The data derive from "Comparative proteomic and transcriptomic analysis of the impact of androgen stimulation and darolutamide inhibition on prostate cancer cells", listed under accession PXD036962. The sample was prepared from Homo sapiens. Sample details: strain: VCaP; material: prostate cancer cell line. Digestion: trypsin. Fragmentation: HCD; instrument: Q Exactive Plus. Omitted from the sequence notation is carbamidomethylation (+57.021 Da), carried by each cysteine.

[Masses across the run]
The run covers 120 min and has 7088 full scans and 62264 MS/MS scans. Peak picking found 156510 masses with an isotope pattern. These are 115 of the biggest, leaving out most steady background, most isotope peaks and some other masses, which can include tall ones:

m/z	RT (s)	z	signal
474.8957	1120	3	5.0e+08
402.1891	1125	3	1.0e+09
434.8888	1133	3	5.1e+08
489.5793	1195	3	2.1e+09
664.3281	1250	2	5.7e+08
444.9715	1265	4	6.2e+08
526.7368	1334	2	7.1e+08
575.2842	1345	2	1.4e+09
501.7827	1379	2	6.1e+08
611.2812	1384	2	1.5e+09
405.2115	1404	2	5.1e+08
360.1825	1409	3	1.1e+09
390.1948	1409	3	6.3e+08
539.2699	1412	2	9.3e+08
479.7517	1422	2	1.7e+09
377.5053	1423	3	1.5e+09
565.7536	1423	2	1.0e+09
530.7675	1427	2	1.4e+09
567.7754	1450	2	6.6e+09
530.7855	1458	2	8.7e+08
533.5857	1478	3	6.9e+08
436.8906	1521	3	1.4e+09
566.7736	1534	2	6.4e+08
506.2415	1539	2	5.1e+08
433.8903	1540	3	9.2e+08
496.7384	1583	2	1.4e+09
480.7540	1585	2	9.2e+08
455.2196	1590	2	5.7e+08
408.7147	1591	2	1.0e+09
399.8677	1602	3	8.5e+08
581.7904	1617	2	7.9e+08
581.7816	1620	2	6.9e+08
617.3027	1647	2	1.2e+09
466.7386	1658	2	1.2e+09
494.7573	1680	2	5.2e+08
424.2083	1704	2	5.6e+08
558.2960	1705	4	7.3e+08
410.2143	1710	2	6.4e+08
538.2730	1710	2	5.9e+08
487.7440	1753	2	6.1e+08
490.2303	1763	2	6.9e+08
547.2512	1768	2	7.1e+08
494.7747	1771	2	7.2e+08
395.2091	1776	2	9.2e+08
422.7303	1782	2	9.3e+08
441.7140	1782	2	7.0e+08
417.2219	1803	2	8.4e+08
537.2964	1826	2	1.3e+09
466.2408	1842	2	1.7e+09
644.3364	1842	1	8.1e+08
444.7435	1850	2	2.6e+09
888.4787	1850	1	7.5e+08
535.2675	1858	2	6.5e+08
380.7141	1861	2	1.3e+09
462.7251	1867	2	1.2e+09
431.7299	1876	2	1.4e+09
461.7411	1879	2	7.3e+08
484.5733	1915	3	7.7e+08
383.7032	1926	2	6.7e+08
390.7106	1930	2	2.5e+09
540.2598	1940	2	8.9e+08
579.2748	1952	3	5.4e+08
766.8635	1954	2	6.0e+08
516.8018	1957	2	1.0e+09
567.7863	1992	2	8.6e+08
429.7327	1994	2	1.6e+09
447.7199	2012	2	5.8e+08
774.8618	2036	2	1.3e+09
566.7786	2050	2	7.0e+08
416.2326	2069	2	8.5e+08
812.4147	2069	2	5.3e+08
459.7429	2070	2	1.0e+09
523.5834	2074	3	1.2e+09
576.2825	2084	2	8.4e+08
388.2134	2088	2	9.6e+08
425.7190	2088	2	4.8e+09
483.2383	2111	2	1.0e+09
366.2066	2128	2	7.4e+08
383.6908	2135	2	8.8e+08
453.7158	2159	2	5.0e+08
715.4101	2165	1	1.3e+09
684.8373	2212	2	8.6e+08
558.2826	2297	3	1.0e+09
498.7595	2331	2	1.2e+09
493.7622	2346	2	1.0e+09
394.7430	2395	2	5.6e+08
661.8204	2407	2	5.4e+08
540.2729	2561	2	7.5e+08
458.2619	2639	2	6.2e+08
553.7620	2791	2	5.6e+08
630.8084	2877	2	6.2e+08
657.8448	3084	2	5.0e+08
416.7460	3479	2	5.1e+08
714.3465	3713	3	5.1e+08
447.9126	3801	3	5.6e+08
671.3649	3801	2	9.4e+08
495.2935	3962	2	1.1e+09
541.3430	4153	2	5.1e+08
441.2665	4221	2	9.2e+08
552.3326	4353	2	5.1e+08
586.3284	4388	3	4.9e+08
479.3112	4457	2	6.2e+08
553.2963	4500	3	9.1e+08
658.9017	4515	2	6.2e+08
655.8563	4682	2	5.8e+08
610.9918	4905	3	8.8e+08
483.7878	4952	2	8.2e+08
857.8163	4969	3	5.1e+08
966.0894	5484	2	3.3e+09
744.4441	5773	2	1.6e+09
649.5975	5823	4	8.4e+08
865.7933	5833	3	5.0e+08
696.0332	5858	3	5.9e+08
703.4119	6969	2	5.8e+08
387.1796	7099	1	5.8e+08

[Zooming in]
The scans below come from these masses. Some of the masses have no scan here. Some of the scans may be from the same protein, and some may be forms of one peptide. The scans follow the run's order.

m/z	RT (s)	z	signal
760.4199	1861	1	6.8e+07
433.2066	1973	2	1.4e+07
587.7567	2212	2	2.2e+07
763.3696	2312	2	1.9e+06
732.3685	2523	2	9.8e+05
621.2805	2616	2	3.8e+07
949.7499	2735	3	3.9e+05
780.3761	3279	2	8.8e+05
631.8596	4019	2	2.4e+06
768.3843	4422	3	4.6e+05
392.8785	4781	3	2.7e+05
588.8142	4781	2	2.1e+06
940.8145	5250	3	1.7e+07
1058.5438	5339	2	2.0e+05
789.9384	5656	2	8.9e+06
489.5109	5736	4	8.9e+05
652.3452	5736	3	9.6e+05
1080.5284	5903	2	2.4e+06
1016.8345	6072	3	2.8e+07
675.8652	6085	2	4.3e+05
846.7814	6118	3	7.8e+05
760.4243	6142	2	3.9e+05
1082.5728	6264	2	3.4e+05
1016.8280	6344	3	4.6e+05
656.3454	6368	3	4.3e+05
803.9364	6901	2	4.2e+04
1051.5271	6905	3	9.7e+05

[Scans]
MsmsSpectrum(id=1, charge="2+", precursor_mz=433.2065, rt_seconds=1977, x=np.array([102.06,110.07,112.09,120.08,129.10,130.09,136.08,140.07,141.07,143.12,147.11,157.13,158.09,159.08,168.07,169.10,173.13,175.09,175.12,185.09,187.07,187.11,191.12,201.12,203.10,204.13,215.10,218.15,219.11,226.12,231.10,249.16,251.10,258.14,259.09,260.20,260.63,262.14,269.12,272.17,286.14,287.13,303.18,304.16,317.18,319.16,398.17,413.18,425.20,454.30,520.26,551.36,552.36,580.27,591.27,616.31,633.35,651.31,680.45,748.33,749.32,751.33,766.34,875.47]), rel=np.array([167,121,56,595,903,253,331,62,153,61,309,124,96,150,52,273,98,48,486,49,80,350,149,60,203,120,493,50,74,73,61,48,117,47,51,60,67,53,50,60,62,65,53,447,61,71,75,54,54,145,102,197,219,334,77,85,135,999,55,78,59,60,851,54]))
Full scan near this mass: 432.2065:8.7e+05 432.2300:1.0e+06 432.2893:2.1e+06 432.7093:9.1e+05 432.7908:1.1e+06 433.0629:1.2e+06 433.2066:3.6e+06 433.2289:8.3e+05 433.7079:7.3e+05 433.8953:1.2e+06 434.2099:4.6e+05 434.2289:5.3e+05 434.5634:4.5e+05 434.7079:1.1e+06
Candidate sequences:
1) VDAFEER, confident
Protein: Thiopurine S-methyltransferase (TPMT, P51580)
Interpreted peaks: {"175.12": "y1", "304.16": "y2", "580.27": "y4", "651.31": "y5", "766.34": "y6", "215.10": "b2", "286.14": "b3", "158.09": "y1-NH3", "287.13": "y2-NH3", "748.33": "y6-H2O", "187.11": "a2", "258.14": "a3", "159.08": "internal DA-CO", "187.07": "internal DA", "191.12": "internal AF-CO", "219.11": "internal AF", "231.10": "internal EE-CO", "259.09": "internal EE", "102.06": "imm E", "112.09": "imm R-NH3", "120.08": "imm F"}

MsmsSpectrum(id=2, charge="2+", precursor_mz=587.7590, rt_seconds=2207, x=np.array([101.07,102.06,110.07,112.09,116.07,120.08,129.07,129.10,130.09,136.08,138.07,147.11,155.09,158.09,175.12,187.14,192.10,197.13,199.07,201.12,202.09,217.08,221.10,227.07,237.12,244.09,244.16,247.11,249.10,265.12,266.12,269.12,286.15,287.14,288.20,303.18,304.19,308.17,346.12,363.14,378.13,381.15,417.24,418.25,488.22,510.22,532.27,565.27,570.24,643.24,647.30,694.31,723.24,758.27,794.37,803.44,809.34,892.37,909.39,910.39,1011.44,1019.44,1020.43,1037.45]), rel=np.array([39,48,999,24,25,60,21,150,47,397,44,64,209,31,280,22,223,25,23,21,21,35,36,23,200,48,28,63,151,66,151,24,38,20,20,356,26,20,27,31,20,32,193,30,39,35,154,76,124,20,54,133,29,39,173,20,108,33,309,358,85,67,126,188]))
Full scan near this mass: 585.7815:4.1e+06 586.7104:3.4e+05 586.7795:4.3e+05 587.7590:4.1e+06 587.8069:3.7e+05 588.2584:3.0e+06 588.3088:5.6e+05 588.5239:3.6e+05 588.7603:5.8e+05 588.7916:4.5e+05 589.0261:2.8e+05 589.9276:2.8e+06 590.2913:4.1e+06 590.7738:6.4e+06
Candidate sequences:
1) HQDFDDLER, confident
Protein: Lysine-specific demethylase 4B (KDM4B, O94953)
Interpreted peaks: {"175.12": "y1", "417.24": "y3", "532.27": "y4", "647.30": "y5", "794.37": "y6", "909.39": "y7", "1037.45": "y8", "266.12": "b2", "381.15": "b3", "643.24": "b5", "758.27": "b6", "158.09": "y1-NH3", "286.15": "y2-H2O", "287.14": "y2-NH3", "892.37": "y7-NH3", "1019.44": "y8-H2O", "1020.43": "y8-NH3", "510.22": "y8-H2O(2+)", "249.10": "b2-NH3", "363.14": "b3-H2O", "244.09": "internal QD", "378.13": "internal DFD", "101.07": "imm Q", "102.06": "imm E", "110.07": "imm H", "112.09": "imm R-NH3", "120.08": "imm F", "910.39": "y7 13C"}

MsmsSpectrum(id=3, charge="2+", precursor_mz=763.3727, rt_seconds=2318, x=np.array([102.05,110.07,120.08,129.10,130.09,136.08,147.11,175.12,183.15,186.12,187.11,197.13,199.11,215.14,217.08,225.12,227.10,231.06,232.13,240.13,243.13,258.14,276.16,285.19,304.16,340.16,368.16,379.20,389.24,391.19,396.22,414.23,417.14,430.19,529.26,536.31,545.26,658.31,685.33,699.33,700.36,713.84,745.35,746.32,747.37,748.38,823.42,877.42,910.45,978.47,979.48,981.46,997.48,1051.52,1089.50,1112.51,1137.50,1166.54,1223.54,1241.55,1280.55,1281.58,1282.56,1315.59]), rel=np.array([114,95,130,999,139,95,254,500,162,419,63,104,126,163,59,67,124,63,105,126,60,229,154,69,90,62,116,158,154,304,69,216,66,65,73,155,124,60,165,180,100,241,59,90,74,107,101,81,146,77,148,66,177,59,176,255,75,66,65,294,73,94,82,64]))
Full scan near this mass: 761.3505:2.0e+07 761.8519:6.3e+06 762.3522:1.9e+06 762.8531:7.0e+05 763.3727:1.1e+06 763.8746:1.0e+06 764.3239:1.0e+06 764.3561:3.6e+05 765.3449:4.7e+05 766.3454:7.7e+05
Candidate sequences:
1) VGKEDSSSAEFLEK, confident
Protein: Sorting nexin-1 (SNX1, Q13596)
Interpreted peaks: {"147.11": "y1", "276.16": "y2", "389.24": "y3", "536.31": "y4", "823.42": "y7", "910.45": "y8", "997.48": "y9", "1112.51": "y10", "1241.55": "y11", "685.33": "y12(2+)", "713.84": "y13(2+)", "285.19": "b3", "414.23": "b4", "529.26": "b5", "1137.50": "b11", "130.09": "y1-NH3", "258.14": "y2-H2O", "979.48": "y9-H2O", "1223.54": "y11-H2O", "396.22": "b4-H2O", "129.10": "a2", "186.12": "internal GK", "215.14": "internal LE-CO", "225.12": "internal LE-H2O", "243.13": "internal LE", "430.19": "internal GKED", "102.05": "imm E", "120.08": "imm F"}

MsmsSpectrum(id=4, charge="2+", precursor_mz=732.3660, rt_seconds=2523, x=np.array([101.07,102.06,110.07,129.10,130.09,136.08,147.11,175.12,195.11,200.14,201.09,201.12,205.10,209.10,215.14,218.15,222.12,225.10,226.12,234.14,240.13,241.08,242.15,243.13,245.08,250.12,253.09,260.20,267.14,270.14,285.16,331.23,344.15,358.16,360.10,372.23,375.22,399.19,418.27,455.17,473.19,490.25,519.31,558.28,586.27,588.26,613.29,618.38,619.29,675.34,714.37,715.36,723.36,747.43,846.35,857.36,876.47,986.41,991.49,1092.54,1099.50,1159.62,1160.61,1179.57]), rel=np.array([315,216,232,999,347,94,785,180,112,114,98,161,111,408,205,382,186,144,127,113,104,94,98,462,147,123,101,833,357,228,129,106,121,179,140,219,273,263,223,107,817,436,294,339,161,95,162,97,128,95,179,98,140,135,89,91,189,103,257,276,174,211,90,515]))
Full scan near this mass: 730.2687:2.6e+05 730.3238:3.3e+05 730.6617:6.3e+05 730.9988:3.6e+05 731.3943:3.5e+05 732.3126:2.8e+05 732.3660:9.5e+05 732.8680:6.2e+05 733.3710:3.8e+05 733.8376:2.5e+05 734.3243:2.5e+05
Candidate sequences:
1) (+27.99)-KQSTDEEVTSLAK, likely
Protein: Transcription elongation factor A protein 1 (TCEA1, P23193), if the peptide is right
Interpreted peaks: {"147.11": "y1", "218.15": "y2", "331.23": "y3", "418.27": "y4", "519.31": "y5", "618.38": "y6", "747.43": "y7", "876.47": "y8", "991.49": "y9", "1092.54": "y10", "1179.57": "y11", "285.16": "b2", "588.26": "b5", "846.35": "b7", "130.09": "y1-NH3", "200.14": "y2-H2O", "201.12": "y2-NH3", "267.14": "b2-H2O", "129.10": "a1", "723.36": "precursor-H2O(2+)", "358.16": "internal EEV", "473.19": "internal DEEV", "101.07": "imm Q", "102.06": "imm E"}

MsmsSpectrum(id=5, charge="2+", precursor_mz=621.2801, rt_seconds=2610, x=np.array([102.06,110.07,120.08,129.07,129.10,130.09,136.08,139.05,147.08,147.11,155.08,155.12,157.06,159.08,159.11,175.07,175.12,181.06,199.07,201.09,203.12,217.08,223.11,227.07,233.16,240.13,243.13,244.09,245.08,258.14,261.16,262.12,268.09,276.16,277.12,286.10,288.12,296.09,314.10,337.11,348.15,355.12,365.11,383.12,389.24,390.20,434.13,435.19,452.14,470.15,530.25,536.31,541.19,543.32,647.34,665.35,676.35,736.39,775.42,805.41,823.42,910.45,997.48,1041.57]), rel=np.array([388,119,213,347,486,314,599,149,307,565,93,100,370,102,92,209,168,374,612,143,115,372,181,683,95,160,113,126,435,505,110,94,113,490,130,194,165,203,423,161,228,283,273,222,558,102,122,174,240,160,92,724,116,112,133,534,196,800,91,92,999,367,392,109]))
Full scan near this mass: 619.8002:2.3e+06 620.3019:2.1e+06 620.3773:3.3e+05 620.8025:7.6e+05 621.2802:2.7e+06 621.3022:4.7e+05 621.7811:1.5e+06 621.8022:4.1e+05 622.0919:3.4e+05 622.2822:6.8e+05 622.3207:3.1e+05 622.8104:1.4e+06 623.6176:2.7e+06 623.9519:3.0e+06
Against scan 3, this peptide measures about 284.19 Da lighter. The peaks in common include that scan's y1, y2, y3, y4, y7, y8 and y9. Moved by the same mass: scan 3's b5 to 245.08 (b2 here).
Candidate sequences:
1) EDSSSAEFLEK, confident
Protein: Sorting nexin-1 (SNX1, Q13596)
Interpreted peaks: {"147.11": "y1", "276.16": "y2", "389.24": "y3", "536.31": "y4", "665.35": "y5", "736.39": "y6", "823.42": "y7", "910.45": "y8", "997.48": "y9", "245.08": "b2", "129.10": "y1-H2O", "130.09": "y1-NH3", "258.14": "y2-H2O", "647.34": "y5-H2O", "805.41": "y7-H2O", "227.07": "b2-H2O", "314.10": "b3-H2O", "102.06": "a1", "217.08": "a2", "147.08": "internal SS-CO", "157.06": "internal SS-H2O", "159.08": "internal SA", "175.07": "internal SS", "201.09": "internal AE", "233.16": "internal FL-CO", "243.13": "internal LE", "261.16": "internal FL", "277.12": "internal EF", "288.12": "internal SAE", "348.15": "internal AEF", "390.20": "internal EFL", "435.19": "internal SAEF", "120.08": "imm F"}

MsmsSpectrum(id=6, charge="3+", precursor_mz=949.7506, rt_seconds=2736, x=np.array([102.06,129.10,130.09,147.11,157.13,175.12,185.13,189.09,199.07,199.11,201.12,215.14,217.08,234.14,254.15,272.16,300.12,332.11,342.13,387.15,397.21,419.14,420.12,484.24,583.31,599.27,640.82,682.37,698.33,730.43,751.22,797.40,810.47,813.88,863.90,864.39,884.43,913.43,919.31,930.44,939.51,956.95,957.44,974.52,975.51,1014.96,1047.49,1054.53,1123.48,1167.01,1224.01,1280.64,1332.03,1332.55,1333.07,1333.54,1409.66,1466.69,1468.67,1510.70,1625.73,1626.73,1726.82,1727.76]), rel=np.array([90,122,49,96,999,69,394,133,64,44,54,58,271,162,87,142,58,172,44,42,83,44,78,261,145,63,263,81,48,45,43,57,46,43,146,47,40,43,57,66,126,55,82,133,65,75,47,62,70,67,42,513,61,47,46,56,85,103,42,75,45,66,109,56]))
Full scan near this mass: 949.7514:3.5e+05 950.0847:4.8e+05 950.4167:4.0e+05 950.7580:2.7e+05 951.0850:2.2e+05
Candidate sequences:
1) AISEDSGCDSVTDTEPEDEKVVSYSK, confident
Protein: Phosphoinositide 3-kinase adapter protein 1 (PIK3AP1, Q6ZUJ8)
Interpreted peaks: {"147.11": "y1", "234.14": "y2", "397.21": "y3", "199.11": "y3(2+)", "484.24": "y4", "583.31": "y5", "682.37": "y6", "810.47": "y7", "939.51": "y8", "1054.53": "y9", "1280.64": "y11", "640.82": "y11(2+)", "1409.66": "y12", "1625.73": "y14", "1726.82": "y15", "863.90": "y15(2+)", "913.43": "y16(2+)", "956.95": "y17(2+)", "1224.01": "y22(2+)", "185.13": "b2", "272.16": "b3", "129.10": "y1-H2O", "130.09": "y1-NH3", "254.15": "b3-H2O", "157.13": "a2", "189.09": "internal SE-CO", "199.07": "internal SE-H2O", "201.12": "internal IS", "217.08": "internal SE", "332.11": "internal SED", "342.13": "internal PED", "419.14": "internal SEDS", "420.12": "internal DSGC", "599.27": "internal PEDEK", "698.33": "internal PEDEKV", "102.06": "imm E", "1626.73": "y14 13C"}

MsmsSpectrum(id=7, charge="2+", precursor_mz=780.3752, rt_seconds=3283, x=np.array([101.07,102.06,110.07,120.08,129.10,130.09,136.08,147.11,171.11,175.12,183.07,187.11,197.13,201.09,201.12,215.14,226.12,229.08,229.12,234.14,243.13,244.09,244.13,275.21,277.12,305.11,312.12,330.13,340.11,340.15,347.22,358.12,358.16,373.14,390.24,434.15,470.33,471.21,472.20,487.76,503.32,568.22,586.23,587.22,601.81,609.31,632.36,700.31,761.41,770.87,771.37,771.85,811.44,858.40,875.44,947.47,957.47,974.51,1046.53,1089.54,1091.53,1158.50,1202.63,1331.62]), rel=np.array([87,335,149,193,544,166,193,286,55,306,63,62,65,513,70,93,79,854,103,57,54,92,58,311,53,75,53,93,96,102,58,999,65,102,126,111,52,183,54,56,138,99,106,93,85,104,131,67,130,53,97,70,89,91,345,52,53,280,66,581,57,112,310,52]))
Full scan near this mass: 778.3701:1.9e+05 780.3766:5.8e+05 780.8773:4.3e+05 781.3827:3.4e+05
Candidate sequences:
1) (+27.99)-EAELDVNEELDKK, probable
Protein: Platelet-activating factor acetylhydrolase IB subunit beta (PAFAH1B1, P43034)
Interpreted peaks: {"147.11": "y1", "275.21": "y2", "390.24": "y3", "503.32": "y4", "632.36": "y5", "761.41": "y6", "875.44": "y7", "974.51": "y8", "487.76": "y8(2+)", "1089.54": "y9", "1202.63": "y10", "229.08": "b2", "358.12": "b3", "471.21": "b4", "586.23": "b5", "129.10": "y1-H2O", "130.09": "y1-NH3", "340.11": "b3-H2O", "201.09": "a2", "330.13": "a3", "771.37": "precursor-H2O(2+)", "201.12": "internal LD-CO", "215.14": "internal EL-CO", "229.12": "internal LD", "243.13": "internal EL", "244.09": "internal NE", "244.13": "internal DK", "340.15": "internal ELD-H2O", "358.16": "internal ELD", "373.14": "internal NEE", "472.20": "internal VNEE", "102.06": "imm E"}

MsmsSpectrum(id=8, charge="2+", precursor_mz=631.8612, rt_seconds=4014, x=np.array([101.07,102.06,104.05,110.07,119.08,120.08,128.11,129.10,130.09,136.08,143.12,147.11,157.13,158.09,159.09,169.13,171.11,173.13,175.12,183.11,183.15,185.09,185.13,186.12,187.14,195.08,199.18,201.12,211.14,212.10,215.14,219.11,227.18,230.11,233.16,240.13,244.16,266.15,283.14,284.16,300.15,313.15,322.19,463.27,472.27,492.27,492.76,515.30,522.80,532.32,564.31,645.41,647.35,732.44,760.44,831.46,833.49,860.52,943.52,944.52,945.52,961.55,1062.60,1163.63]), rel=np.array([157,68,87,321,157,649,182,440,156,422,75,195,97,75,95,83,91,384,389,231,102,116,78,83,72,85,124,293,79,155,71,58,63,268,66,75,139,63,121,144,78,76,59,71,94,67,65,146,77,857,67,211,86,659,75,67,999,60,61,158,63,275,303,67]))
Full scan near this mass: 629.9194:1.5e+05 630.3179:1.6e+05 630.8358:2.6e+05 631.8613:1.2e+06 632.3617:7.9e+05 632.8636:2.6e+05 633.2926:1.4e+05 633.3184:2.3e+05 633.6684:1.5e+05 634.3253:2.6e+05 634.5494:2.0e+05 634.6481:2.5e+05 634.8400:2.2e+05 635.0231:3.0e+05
Candidate sequences:
1) VTTQTSLPLFR, confident
Protein: Sorting nexin-1 (SNX1, Q13596)
Interpreted peaks: {"175.12": "y1", "322.19": "y2", "532.32": "y4", "645.41": "y5", "732.44": "y6", "833.49": "y7", "961.55": "y8", "1062.60": "y9", "201.12": "b2", "158.09": "y1-NH3", "515.30": "y4-NH3", "944.52": "y8-NH3", "472.27": "y8-H2O(2+)", "522.80": "y9-H2O(2+)", "183.11": "b2-H2O", "284.16": "b3-H2O", "173.13": "a2", "183.15": "internal LP-CO", "211.14": "internal LP", "212.10": "internal TQ-H2O", "230.11": "internal TQ", "101.07": "imm Q", "120.08": "imm F"}

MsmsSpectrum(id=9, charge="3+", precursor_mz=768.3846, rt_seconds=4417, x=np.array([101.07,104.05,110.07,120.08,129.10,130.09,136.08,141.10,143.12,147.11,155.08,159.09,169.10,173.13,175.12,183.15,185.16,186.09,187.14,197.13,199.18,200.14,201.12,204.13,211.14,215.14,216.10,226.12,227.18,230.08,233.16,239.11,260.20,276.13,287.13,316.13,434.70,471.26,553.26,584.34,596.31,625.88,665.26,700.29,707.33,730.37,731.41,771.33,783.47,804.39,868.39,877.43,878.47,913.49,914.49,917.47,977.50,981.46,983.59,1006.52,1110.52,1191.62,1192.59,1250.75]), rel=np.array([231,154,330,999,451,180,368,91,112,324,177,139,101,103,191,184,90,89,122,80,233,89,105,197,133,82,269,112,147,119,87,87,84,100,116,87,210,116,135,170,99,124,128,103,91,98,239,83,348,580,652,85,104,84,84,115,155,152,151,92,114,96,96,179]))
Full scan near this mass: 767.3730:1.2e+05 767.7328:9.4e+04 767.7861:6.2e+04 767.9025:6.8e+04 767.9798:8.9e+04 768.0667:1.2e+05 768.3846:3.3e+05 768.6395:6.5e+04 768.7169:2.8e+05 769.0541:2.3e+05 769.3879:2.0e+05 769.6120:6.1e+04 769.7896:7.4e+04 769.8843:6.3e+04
Candidate sequences:
1) KENVIFFQQGMLPAM(+15.99)SFDGK, probable
Protein: UDP-N-acetylhexosamine pyrophosphorylase (UAP1, Q16222)
Interpreted peaks: {"147.11": "y1", "204.13": "y2", "553.26": "y5", "700.29": "y6", "771.33": "y7", "868.39": "y8", "434.70": "y8(2+)", "981.46": "y9", "471.26": "b4", "584.34": "b5", "731.41": "b6", "878.47": "b7", "1006.52": "b8", "1191.62": "b10", "596.31": "b10(2+)", "129.10": "y1-H2O", "130.09": "y1-NH3", "707.33": "y7-CH4SO", "804.39": "y8-CH4SO", "917.47": "y9-CH4SO", "316.13": "internal PAM(+15.99)", "665.26": "internal PAM(+15.99)SFD", "101.07": "imm Q", "104.05": "imm M", "120.08": "imm F"}

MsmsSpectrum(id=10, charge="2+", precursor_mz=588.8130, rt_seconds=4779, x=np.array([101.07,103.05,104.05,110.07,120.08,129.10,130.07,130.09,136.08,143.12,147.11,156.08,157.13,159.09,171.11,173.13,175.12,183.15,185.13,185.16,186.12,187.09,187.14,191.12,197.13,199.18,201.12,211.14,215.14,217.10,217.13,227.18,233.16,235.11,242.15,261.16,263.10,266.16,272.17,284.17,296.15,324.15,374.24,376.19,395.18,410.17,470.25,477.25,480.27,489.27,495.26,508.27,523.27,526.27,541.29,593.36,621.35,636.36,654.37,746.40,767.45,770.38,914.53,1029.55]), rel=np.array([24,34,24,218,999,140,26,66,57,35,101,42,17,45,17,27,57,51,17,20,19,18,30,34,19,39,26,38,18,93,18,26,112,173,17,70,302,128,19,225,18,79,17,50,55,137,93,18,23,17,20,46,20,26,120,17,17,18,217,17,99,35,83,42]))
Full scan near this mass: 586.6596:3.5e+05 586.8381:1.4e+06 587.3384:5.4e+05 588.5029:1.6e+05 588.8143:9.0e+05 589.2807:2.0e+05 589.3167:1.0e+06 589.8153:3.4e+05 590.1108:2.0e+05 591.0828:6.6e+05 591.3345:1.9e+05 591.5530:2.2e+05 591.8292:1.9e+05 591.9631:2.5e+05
Candidate sequences:
1) FDFLLAWHK, confident
Protein: Ribonuclease P protein subunit p40 (RPP40, O75818)
Interpreted peaks: {"147.11": "y1", "284.17": "y2", "470.25": "y3", "541.29": "y4", "654.37": "y5", "767.45": "y6", "914.53": "y7", "1029.55": "y8", "263.10": "b2", "410.17": "b3", "129.10": "y1-H2O", "130.09": "y1-NH3", "266.16": "y2-H2O", "235.11": "a2", "157.13": "internal LA-CO", "185.13": "internal LA", "199.18": "internal LL-CO", "227.18": "internal LL", "233.16": "internal FL-CO", "261.16": "internal FL", "296.15": "internal WH-CO", "324.15": "internal WH", "374.24": "internal FLL", "376.19": "internal DFL", "395.18": "internal AWH", "489.27": "internal DFLL", "508.27": "internal LAWH", "110.07": "imm H", "120.08": "imm F", "159.09": "imm W"}

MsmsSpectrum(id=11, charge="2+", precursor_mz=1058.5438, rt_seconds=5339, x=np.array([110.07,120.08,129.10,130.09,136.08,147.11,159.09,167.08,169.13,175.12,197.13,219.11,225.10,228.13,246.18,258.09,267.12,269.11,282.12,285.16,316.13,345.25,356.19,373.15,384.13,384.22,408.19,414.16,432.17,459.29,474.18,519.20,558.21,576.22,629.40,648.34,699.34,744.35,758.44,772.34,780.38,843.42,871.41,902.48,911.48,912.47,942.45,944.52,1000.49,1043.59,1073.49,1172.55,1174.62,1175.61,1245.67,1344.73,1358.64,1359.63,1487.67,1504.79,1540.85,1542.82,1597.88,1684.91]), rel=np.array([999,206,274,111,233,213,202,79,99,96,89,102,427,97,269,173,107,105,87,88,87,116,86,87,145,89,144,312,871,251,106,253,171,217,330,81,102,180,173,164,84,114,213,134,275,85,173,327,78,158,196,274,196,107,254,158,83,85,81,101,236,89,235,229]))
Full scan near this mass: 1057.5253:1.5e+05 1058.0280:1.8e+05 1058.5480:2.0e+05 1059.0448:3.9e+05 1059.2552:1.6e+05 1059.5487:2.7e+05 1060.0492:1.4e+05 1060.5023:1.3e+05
Candidate sequences:
1) YMHSGPVVAMVWEGLNVVK, confident
Protein: Isoform 3 of Nucleoside diphosphate kinase B (NME2, P22392-2) (or a close relative)
Interpreted peaks: {"147.11": "y1", "246.18": "y2", "345.25": "y3", "459.29": "y4", "629.40": "y6", "758.44": "y7", "944.52": "y8", "1043.59": "y9", "1174.62": "y10", "1245.67": "y11", "1344.73": "y12", "1540.85": "y14", "1597.88": "y15", "1684.91": "y16", "911.48": "y17(2+)", "432.17": "b3", "519.20": "b4", "576.22": "b5", "772.34": "b7", "871.41": "b8", "942.45": "b9", "1073.49": "b10", "1172.55": "b11", "1358.64": "b12", "1487.67": "b13", "744.35": "b13(2+)", "129.10": "y1-H2O", "130.09": "y1-NH3", "902.48": "y17-H2O(2+)", "414.16": "b3-H2O", "558.21": "b5-H2O", "267.12": "a2", "169.13": "internal PV-CO", "197.13": "internal PV", "225.10": "internal HS", "228.13": "internal LN", "269.11": "internal MH", "282.12": "internal HSG", "285.16": "internal GLN", "316.13": "internal WE", "373.15": "internal WEG", "384.22": "internal GLNV", "110.07": "imm H", "136.08": "imm Y", "159.09": "imm W"}

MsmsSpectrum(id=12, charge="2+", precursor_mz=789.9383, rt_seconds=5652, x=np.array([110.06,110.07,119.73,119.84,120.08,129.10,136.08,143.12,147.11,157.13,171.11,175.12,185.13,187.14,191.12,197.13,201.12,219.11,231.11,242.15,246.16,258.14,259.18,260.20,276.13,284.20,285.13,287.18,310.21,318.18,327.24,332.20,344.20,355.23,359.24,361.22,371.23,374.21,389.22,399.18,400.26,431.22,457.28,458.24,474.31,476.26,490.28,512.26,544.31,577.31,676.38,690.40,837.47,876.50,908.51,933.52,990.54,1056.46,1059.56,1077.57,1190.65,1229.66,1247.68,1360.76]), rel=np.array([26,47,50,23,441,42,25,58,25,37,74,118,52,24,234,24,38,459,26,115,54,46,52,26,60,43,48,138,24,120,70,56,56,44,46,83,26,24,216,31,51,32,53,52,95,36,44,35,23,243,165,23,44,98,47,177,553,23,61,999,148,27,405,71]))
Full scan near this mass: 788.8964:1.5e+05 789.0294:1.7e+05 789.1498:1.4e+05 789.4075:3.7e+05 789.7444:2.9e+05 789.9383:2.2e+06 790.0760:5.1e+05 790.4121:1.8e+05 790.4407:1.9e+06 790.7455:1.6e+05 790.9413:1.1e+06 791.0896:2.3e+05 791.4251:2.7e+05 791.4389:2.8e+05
Candidate sequences:
1) FALGLSGGSLVSMLAR, confident
Protein: 6-phosphogluconolactonase (PGLS, O95336)
Interpreted peaks: {"175.12": "y1", "246.16": "y2", "359.24": "y3", "490.28": "y4", "577.31": "y5", "676.38": "y6", "876.50": "y8", "933.52": "y9", "990.54": "y10", "1077.57": "y11", "1190.65": "y12", "1247.68": "y13", "1360.76": "y14", "219.11": "b2", "332.20": "b3", "389.22": "b4", "1059.56": "y11-H2O", "1229.66": "y13-H2O", "191.12": "a2", "361.22": "a4", "143.12": "internal LG-CO", "157.13": "internal AL-CO", "171.11": "internal LG", "185.13": "internal AL", "201.12": "internal LS", "242.15": "internal ALG", "258.14": "internal GLS", "284.20": "internal LGL", "355.23": "internal ALGL", "371.23": "internal LGLS", "120.08": "imm F"}
Looks chimeric with: FHNIMSNETIGTLAFLTSEIK [z=3] - y1 147.11, y2 260.20, b2 285.13, b3 399.18, b4 512.26, y6 690.40, y7 837.47, y8 908.51

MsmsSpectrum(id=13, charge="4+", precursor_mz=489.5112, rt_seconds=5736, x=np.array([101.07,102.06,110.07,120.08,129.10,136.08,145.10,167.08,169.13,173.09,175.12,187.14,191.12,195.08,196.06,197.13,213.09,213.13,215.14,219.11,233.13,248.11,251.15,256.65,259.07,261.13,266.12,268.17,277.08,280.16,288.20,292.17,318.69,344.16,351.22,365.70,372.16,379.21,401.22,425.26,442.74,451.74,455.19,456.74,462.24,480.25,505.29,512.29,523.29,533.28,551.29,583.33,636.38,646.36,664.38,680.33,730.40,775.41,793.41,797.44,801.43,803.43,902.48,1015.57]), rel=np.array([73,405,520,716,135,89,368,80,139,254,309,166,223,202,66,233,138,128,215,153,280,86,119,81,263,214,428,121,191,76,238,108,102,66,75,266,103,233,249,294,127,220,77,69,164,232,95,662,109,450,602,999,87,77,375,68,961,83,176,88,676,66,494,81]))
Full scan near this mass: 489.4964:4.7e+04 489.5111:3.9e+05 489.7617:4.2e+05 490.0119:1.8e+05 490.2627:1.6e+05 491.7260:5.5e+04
Candidate sequences:
1) GAHLTALEM(+15.99)LTAFASHIR, confident
Protein: Large ribosomal subunit protein mL53 (MRPL53, Q96EL3)
Interpreted peaks: {"175.12": "y1", "288.20": "y2", "425.26": "y3", "213.13": "y3(2+)", "512.29": "y4", "256.65": "y4(2+)", "583.33": "y5", "292.17": "y5(2+)", "730.40": "y6", "365.70": "y6(2+)", "801.43": "y7", "401.22": "y7(2+)", "902.48": "y8", "451.74": "y8(2+)", "1015.57": "y9", "266.12": "b3", "379.21": "b4", "480.25": "b5", "551.29": "b6", "664.38": "b7", "793.41": "b8", "442.74": "y8-H2O(2+)", "248.11": "b3-H2O", "462.24": "b5-H2O", "533.28": "b6-H2O", "646.36": "b7-H2O", "775.41": "b8-H2O", "101.07": "a2", "351.22": "a4", "523.29": "a6", "636.38": "a7", "145.10": "internal TA-CO", "173.09": "internal TA", "187.14": "internal LT-CO", "191.12": "internal AF-CO", "197.13": "internal LT-H2O", "215.14": "internal LT", "219.11": "internal AF", "233.13": "internal M(+15.99)L-CO", "251.15": "internal HL", "259.07": "internal EM(+15.99)-H2O", "261.13": "internal M(+15.99)L", "277.08": "internal EM(+15.99)", "102.06": "imm E", "110.07": "imm H", "120.08": "imm F"}

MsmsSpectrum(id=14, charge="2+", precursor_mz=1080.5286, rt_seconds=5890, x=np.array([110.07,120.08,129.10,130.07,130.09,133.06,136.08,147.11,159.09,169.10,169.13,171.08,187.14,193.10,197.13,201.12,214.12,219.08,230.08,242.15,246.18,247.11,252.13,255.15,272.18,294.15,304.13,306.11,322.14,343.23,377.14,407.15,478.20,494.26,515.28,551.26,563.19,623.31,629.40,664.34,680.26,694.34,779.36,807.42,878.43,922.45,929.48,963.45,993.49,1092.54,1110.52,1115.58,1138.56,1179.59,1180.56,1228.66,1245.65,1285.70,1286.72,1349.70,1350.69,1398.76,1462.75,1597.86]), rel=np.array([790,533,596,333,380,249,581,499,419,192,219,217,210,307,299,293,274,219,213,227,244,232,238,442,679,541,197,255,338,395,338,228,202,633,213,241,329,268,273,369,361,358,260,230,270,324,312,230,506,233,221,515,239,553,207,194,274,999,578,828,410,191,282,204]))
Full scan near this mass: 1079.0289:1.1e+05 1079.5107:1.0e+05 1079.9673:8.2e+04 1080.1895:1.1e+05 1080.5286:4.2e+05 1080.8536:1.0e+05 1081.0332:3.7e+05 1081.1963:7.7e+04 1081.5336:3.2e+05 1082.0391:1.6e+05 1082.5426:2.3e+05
Candidate sequences:
1) NVRSVYATMGDHENRSPVK, unlikely
2) (+27.99)-YM(+15.99)HSGPVVAMVWEGLNVVK, unlikely
More than one sequence is compatible with the scan.
Interpreted peaks under the best match: {"147.11": "y1", "246.18": "y2", "343.23": "y3", "1138.56": "y10", "214.12": "b2", "129.10": "y1-H2O", "130.09": "y1-NH3", "110.07": "imm H", "136.08": "imm Y"}

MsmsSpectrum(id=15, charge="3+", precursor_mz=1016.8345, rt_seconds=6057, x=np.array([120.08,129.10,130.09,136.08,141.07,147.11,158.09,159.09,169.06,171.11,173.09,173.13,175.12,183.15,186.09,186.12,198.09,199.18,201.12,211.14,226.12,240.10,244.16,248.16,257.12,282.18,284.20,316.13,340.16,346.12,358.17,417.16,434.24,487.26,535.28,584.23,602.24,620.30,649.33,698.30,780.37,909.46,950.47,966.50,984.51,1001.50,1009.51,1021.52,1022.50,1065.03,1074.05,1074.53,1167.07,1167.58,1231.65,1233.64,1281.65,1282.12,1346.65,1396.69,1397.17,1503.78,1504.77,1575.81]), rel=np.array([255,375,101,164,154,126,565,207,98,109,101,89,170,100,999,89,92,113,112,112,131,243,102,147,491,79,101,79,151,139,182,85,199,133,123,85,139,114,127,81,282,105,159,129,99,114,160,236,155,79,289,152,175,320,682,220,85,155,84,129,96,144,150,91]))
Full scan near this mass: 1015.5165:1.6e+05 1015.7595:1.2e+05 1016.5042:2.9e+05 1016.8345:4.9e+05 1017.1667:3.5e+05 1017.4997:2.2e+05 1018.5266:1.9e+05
Candidate sequences:
1) NAATEDLWESLENASGKPIAAVMNTWTK picked at isotope +1, probable
Protein: Puromycin-sensitive aminopeptidase (NPEPPS, P55786)
Interpreted peaks: {"147.11": "y1", "248.16": "y2", "434.24": "y3", "535.28": "y4", "649.33": "y5", "780.37": "y6", "950.47": "y8", "1021.52": "y9", "1231.65": "y11", "1503.78": "y14", "909.46": "y17(2+)", "1009.51": "y19(2+)", "1074.05": "y20(2+)", "1167.07": "y21(2+)", "186.09": "b2", "257.12": "b3", "358.17": "b4", "602.24": "b6", "129.10": "y1-H2O", "130.09": "y1-NH3", "1065.03": "y20-H2O(2+)", "169.06": "b2-NH3", "240.10": "b3-NH3", "340.16": "b4-H2O", "584.23": "b6-H2O", "698.30": "b7-NH3", "158.09": "a2", "171.11": "internal AV", "173.09": "internal AT", "173.13": "internal SL-CO", "183.15": "internal PI-CO", "186.12": "internal GK", "201.12": "internal SL", "211.14": "internal PI", "282.18": "internal PIA", "316.13": "internal WE", "346.12": "internal TED", "417.16": "internal ATED", "159.09": "imm W", "1504.77": "y14 13C"}

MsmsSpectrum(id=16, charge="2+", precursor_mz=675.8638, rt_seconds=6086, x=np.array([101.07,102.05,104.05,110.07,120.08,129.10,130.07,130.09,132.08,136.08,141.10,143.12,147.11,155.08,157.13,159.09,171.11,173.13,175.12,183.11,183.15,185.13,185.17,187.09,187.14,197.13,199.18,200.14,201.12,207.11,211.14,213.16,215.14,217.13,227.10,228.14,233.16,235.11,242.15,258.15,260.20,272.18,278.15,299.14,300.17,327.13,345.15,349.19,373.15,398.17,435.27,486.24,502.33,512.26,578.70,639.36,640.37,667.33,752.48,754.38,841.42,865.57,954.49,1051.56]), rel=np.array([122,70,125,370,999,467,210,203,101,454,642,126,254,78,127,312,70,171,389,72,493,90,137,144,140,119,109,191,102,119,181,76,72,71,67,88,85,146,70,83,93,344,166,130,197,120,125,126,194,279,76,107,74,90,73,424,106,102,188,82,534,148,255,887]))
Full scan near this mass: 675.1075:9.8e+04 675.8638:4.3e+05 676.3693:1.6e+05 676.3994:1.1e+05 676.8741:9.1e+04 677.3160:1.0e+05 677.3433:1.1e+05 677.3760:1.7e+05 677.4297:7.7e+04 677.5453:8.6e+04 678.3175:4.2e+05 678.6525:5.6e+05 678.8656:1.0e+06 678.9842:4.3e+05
Candidate sequences:
1) IWPLSDFGFLR, confident
Protein: Mitochondrial inner membrane protease subunit 1 (IMMP1L, Q96LU5)
Interpreted peaks: {"175.12": "y1", "435.27": "y3", "639.36": "y5", "754.38": "y6", "841.42": "y7", "954.49": "y8", "1051.56": "y9", "300.17": "b2", "272.18": "a2", "120.08": "imm F", "159.09": "imm W"}

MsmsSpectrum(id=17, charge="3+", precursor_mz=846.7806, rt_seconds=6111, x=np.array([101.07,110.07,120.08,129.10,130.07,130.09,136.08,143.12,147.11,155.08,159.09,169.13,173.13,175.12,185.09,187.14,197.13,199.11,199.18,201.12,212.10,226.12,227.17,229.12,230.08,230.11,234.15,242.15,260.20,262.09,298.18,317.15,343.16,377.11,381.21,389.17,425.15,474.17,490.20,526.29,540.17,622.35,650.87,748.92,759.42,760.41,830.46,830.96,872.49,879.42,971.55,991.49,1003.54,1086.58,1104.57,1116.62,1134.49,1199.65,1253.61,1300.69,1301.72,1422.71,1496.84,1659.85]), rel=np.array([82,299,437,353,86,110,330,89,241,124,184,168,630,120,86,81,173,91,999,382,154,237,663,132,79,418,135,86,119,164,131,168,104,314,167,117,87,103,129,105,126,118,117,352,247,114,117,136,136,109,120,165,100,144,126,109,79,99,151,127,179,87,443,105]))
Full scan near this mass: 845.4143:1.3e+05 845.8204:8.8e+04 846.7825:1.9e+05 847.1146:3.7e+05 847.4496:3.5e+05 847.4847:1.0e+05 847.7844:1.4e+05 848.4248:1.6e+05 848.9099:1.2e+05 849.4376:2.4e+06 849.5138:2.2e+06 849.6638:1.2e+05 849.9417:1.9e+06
Candidate sequences:
1) IIIDNM(+15.99)YYPVTLDVLHQIFSK, confident
Protein: Polypyrimidine tract-binding protein 2 (PTBP2, Q9UKA9)
Interpreted peaks: {"147.11": "y1", "234.15": "y2", "381.21": "y3", "622.35": "y5", "759.42": "y6", "872.49": "y7", "971.55": "y8", "1086.58": "y9", "650.87": "y11(2+)", "1496.84": "y13", "748.92": "y13(2+)", "830.46": "y14(2+)", "227.17": "b2", "879.42": "b7", "129.10": "y1-H2O", "130.09": "y1-NH3", "199.18": "a2", "169.13": "internal PV-CO", "173.13": "internal VT-CO", "197.13": "internal PV", "201.12": "internal VT", "229.12": "internal ID", "230.08": "internal DN", "242.15": "internal QI", "262.09": "internal NM(+15.99)", "298.18": "internal PVT", "343.16": "internal IDN", "377.11": "internal DNM(+15.99)", "425.15": "internal NM(+15.99)Y", "474.17": "internal M(+15.99)YY", "490.20": "internal IDNM(+15.99)", "526.29": "internal PVTLD", "540.17": "internal DNM(+15.99)Y", "101.07": "imm Q", "110.07": "imm H", "120.08": "imm F", "136.08": "imm Y", "830.96": "y14(2+) 13C"}

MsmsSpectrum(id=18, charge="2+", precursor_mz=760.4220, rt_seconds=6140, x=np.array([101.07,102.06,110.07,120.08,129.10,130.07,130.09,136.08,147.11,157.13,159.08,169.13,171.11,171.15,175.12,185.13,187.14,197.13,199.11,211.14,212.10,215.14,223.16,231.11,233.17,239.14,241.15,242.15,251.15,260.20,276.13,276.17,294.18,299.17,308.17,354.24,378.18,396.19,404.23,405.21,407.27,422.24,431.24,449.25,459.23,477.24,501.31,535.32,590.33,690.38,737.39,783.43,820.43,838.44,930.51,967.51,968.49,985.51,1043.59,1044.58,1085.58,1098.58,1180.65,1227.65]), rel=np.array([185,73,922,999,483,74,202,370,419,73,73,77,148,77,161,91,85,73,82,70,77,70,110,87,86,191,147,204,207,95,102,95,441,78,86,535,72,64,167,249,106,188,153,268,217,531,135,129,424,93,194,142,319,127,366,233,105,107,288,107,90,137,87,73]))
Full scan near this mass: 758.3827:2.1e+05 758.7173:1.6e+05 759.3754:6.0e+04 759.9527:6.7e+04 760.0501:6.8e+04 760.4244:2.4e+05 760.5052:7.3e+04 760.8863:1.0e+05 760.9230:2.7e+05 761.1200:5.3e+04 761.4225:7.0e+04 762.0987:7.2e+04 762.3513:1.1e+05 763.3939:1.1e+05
Candidate sequences:
1) (+27.99)-IPTHLFTFIQFK, probable
Protein: RNA-binding protein RO60 (RO60, P10155)
Interpreted peaks: {"147.11": "y1", "294.18": "y2", "422.24": "y3", "535.32": "y4", "783.43": "y6", "930.51": "y7", "1043.59": "y8", "1180.65": "y9", "239.14": "b2", "477.24": "b4", "590.33": "b5", "737.39": "b6", "838.44": "b7", "985.51": "b8", "129.10": "y1-H2O", "130.09": "y1-NH3", "276.17": "y2-H2O", "404.23": "y3-H2O", "405.21": "y3-NH3", "459.23": "b4-H2O", "820.43": "b7-H2O", "967.51": "b8-H2O", "211.14": "a2", "449.25": "a4", "171.11": "internal PT-CO", "199.11": "internal PT", "223.16": "internal HL-CO", "242.15": "internal IQ", "251.15": "internal HL", "276.13": "internal QF", "378.18": "internal FTF-H2O", "396.19": "internal FTF", "101.07": "imm Q", "110.07": "imm H", "120.08": "imm F"}

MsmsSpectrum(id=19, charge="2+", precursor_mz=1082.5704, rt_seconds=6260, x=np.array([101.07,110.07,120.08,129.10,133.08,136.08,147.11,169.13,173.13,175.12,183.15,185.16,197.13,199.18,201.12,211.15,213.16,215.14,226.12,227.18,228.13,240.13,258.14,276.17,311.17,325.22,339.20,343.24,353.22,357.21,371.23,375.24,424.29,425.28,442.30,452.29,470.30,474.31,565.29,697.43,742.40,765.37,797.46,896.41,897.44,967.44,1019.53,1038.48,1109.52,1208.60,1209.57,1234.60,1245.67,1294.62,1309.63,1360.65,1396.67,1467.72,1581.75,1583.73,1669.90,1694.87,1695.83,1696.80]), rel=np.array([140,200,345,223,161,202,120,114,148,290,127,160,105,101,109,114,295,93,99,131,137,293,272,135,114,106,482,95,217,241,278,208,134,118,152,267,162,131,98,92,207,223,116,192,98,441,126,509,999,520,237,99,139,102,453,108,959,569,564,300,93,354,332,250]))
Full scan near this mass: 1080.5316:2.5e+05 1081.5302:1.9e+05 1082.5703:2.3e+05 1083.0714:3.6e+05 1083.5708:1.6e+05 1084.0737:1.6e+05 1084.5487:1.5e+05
Candidate sequences:
1) VLGSILNASTVAAAMCMVVTR, confident
Protein: RNA-binding protein RO60 (RO60, P10155)
Interpreted peaks: {"175.12": "y1", "276.17": "y2", "375.24": "y3", "474.31": "y4", "765.37": "y6", "896.41": "y7", "967.44": "y8", "1038.48": "y9", "1109.52": "y10", "1208.60": "y11", "1309.63": "y12", "1396.67": "y13", "1467.72": "y14", "1581.75": "y15", "213.16": "b2", "357.21": "b4", "470.30": "b5", "697.43": "b7", "339.20": "b4-H2O", "452.29": "b5-H2O", "185.16": "a2", "442.30": "a5", "173.13": "internal SI-CO", "199.18": "internal IL-CO", "201.12": "internal SI", "227.18": "internal IL", "228.13": "internal LN", "240.13": "internal LGS-H2O", "258.14": "internal LGS", "371.23": "internal LGSI"}

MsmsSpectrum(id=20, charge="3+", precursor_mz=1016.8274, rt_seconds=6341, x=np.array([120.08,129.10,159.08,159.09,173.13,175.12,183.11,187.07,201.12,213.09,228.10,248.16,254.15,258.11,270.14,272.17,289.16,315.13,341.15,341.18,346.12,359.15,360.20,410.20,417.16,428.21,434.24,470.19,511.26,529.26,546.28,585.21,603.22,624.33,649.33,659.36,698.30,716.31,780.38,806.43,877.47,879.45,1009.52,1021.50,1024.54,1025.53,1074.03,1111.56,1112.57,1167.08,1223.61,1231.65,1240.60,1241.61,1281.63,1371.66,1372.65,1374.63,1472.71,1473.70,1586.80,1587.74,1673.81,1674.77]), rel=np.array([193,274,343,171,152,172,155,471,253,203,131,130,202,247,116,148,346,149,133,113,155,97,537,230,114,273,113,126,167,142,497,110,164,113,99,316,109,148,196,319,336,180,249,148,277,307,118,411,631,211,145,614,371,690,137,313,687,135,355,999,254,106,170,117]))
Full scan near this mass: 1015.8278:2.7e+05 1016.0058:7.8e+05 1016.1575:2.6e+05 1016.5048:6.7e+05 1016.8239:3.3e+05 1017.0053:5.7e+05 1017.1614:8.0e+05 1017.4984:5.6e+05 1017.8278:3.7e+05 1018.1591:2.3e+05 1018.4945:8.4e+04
Candidate sequences:
1) N(+0.98)AATEDLWESLENASGKPIAAVMNTWTK, confident
Protein: Puromycin-sensitive aminopeptidase (NPEPPS, P55786)
Interpreted peaks: {"248.16": "y2", "434.24": "y3", "649.33": "y5", "780.38": "y6", "1021.50": "y9", "511.26": "y9(2+)", "1231.65": "y11", "1009.52": "y19(2+)", "1074.03": "y20(2+)", "1167.08": "y21(2+)", "1223.61": "y22(2+)", "187.07": "b2", "258.11": "b3", "359.15": "b4", "603.22": "b6", "716.31": "b7", "129.10": "y1-H2O", "341.15": "b4-H2O", "470.19": "b5-H2O", "585.21": "b6-H2O", "698.30": "b7-H2O", "159.08": "a2", "315.13": "internal ENA", "346.12": "internal TED", "417.16": "internal ATED", "428.21": "internal LENA", "159.09": "imm W"}

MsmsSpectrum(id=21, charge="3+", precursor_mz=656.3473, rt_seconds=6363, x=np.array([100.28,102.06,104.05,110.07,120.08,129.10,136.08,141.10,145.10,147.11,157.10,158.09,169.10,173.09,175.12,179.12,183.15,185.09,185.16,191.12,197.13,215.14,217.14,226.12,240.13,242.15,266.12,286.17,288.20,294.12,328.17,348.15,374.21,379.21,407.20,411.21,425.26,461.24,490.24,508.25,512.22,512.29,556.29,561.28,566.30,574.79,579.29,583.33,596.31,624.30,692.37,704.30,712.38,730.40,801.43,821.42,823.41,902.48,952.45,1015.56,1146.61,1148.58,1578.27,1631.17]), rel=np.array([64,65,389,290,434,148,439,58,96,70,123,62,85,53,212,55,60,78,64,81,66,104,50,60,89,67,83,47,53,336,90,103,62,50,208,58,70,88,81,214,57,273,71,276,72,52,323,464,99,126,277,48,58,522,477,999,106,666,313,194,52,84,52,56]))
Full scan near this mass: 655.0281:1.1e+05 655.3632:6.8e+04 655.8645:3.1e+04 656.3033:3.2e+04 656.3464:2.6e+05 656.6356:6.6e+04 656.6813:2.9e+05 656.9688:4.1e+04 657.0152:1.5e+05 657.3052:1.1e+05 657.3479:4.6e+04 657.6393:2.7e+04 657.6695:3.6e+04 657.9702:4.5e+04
Relative to scan 13, this peptide measures about 12.00 Da heavier. Shared peaks include scan 13's y2, y3, y4, y5, y6, y7, y8 and y9.
Candidate sequences:
1) (+27.99)-GAHLTALEMLTAFASHIR, probable
Protein: Large ribosomal subunit protein mL53 (MRPL53, Q96EL3)
Interpreted peaks: {"175.12": "y1", "288.20": "y2", "425.26": "y3", "512.29": "y4", "583.33": "y5", "730.40": "y6", "801.43": "y7", "902.48": "y8", "1015.56": "y9", "1146.61": "y10", "294.12": "b3", "407.20": "b4", "508.25": "b5", "579.29": "b6", "692.37": "b7", "821.42": "b8", "411.21": "b8(2+)", "952.45": "b9", "158.09": "y1-NH3", "566.30": "y5-NH3", "712.38": "y6-H2O", "490.24": "b5-H2O", "561.28": "b6-H2O", "1148.58": "b11-H2O", "574.79": "b11-H2O(2+)", "266.12": "a3", "379.21": "a4", "145.10": "internal TA-CO", "173.09": "internal TA", "197.13": "internal LT-H2O", "215.14": "internal LT", "102.06": "imm E", "104.05": "imm M", "110.07": "imm H", "120.08": "imm F"}

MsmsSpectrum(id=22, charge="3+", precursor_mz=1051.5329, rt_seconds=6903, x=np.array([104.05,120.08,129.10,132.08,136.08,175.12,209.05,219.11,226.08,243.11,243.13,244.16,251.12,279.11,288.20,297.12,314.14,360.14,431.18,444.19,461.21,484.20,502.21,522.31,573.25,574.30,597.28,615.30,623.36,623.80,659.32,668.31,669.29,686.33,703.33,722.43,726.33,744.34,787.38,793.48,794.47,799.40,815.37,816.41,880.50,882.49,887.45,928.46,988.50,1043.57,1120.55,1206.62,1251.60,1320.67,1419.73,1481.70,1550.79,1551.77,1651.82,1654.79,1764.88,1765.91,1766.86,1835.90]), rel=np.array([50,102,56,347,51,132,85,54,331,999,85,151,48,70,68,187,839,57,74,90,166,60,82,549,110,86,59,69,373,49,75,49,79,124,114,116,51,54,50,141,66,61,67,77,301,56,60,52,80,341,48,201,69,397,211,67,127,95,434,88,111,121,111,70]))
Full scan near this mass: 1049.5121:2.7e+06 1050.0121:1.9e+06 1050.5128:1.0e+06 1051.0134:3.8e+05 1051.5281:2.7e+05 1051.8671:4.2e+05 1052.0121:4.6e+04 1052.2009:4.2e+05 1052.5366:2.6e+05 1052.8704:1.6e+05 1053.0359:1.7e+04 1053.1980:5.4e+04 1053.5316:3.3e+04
Candidate sequences:
1) NQAFLELATEEAAITMVNYYSAVTPHLR, confident
Protein: Polypyrimidine tract-binding protein 2 (PTBP2, Q9UKA9)
Interpreted peaks: {"175.12": "y1", "288.20": "y2", "522.31": "y4", "623.36": "y5", "722.43": "y6", "793.48": "y7", "880.50": "y8", "1043.57": "y9", "1206.62": "y10", "1320.67": "y11", "1419.73": "y12", "1550.79": "y13", "1651.82": "y14", "1764.88": "y15", "243.11": "b2", "314.14": "b3", "461.21": "b4", "574.30": "b5", "703.33": "b6", "816.41": "b7", "887.45": "b8", "988.50": "b9", "226.08": "b2-NH3", "297.12": "b3-NH3", "444.19": "b4-NH3", "686.33": "b6-NH3", "799.40": "b7-NH3", "219.11": "internal AF", "243.13": "internal LE", "360.14": "internal TEE", "431.18": "internal ATEE", "104.05": "imm M", "120.08": "imm F", "136.08": "imm Y"}

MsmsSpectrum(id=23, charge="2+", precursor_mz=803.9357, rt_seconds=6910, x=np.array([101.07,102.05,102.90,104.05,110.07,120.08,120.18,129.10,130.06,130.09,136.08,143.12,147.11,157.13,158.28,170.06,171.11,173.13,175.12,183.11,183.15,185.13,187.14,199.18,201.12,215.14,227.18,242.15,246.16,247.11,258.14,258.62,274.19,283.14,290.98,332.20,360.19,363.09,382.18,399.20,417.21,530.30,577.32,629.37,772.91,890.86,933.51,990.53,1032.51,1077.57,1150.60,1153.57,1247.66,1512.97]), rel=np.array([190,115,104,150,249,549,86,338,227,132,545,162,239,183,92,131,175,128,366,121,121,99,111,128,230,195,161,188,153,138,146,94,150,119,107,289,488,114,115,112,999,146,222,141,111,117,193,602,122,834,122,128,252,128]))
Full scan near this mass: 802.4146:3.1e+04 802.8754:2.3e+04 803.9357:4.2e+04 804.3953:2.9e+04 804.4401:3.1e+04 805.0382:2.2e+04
Compared with scan 12, the neutral mass is about 27.99 Da heavier. Shared peaks include that scan's y1, y2, y5, y9, y10 and y11. Shifted by that mass: scan 12's b2 to 247.11, b3 to 360.19, b4 to 417.21.
Candidate sequences:
1) (+27.99)-FALGLSGGSLVSMLAR, probable
Protein: 6-phosphogluconolactonase (PGLS, O95336)
Interpreted peaks: {"175.12": "y1", "246.16": "y2", "577.32": "y5", "933.51": "y9", "990.53": "y10", "1077.57": "y11", "247.11": "b2", "360.19": "b3", "417.21": "b4", "530.30": "b5", "399.20": "b4-H2O", "332.20": "a3", "143.12": "internal LG-CO", "157.13": "internal AL-CO", "171.11": "internal LG", "173.13": "internal LS-CO", "183.11": "internal LS-H2O", "185.13": "internal AL", "201.12": "internal LS", "242.15": "internal ALG", "258.14": "internal GLS", "104.05": "imm M", "120.08": "imm F"}

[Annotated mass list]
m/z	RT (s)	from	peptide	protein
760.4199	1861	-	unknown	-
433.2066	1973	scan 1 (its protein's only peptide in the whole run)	VDAFEER	TPMT (rests on one peptide)
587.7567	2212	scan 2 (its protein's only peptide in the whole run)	HQDFDDLER	KDM4B (rests on one peptide)
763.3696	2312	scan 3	VGKEDSSSAEFLEK	SNX1
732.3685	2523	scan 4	(+27.99)-KQSTDEEVTSLAK (uncertain)	TCEA1, if the peptide is right
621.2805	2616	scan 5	EDSSSAEFLEK	SNX1
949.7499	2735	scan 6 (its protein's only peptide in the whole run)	AISEDSGCDSVTDTEPEDEKVVSYSK	PIK3AP1 (rests on one peptide)
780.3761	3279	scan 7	(+27.99)-EAELDVNEELDKK	PAFAH1B1
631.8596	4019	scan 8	VTTQTSLPLFR	SNX1
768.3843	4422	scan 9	KENVIFFQQGMLPAM(+15.99)SFDGK	UAP1
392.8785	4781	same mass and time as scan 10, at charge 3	FDFLLAWHK	RPP40
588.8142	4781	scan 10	FDFLLAWHK	RPP40
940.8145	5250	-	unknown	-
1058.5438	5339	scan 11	YMHSGPVVAMVWEGLNVVK	NME2 (or a close relative)
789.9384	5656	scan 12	FALGLSGGSLVSMLAR	PGLS
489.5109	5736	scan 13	GAHLTALEM(+15.99)LTAFASHIR	MRPL53
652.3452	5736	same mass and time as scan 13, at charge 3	GAHLTALEM(+15.99)LTAFASHIR	MRPL53
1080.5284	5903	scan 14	NVRSVYATMGDHENRSPVK (only a guess)	-
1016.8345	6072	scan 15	NAATEDLWESLENASGKPIAAVMNTWTK picked at isotope +1	NPEPPS
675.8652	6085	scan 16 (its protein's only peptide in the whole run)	IWPLSDFGFLR	IMMP1L (rests on one peptide)
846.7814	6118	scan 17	IIIDNM(+15.99)YYPVTLDVLHQIFSK	PTBP2
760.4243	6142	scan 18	(+27.99)-IPTHLFTFIQFK	RO60
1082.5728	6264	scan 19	VLGSILNASTVAAAMCMVVTR	RO60
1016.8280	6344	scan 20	N(+0.98)AATEDLWESLENASGKPIAAVMNTWTK	NPEPPS
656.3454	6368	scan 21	(+27.99)-GAHLTALEMLTAFASHIR	MRPL53
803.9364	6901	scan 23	(+27.99)-FALGLSGGSLVSMLAR	PGLS
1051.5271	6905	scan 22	NQAFLELATEEAAITMVNYYSAVTPHLR	PTBP2

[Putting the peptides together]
- Scans 3, 5 and 8: 3 peptides of Sorting nexin-1 (SNX1, Q13596). These scans cover residues 167-177 and 224-237 of its 522 residues.
- Scans 17 and 22: 2 peptides of Polypyrimidine tract-binding protein 2 (PTBP2, Q9UKA9). These scans cover residues 95-122 and 183-203 of its 531 residues.
- Scans 18 and 19: 2 peptides of RNA-binding protein RO60 (RO60, P10155). These scans cover residues 121-132 and 385-405 of its 538 residues.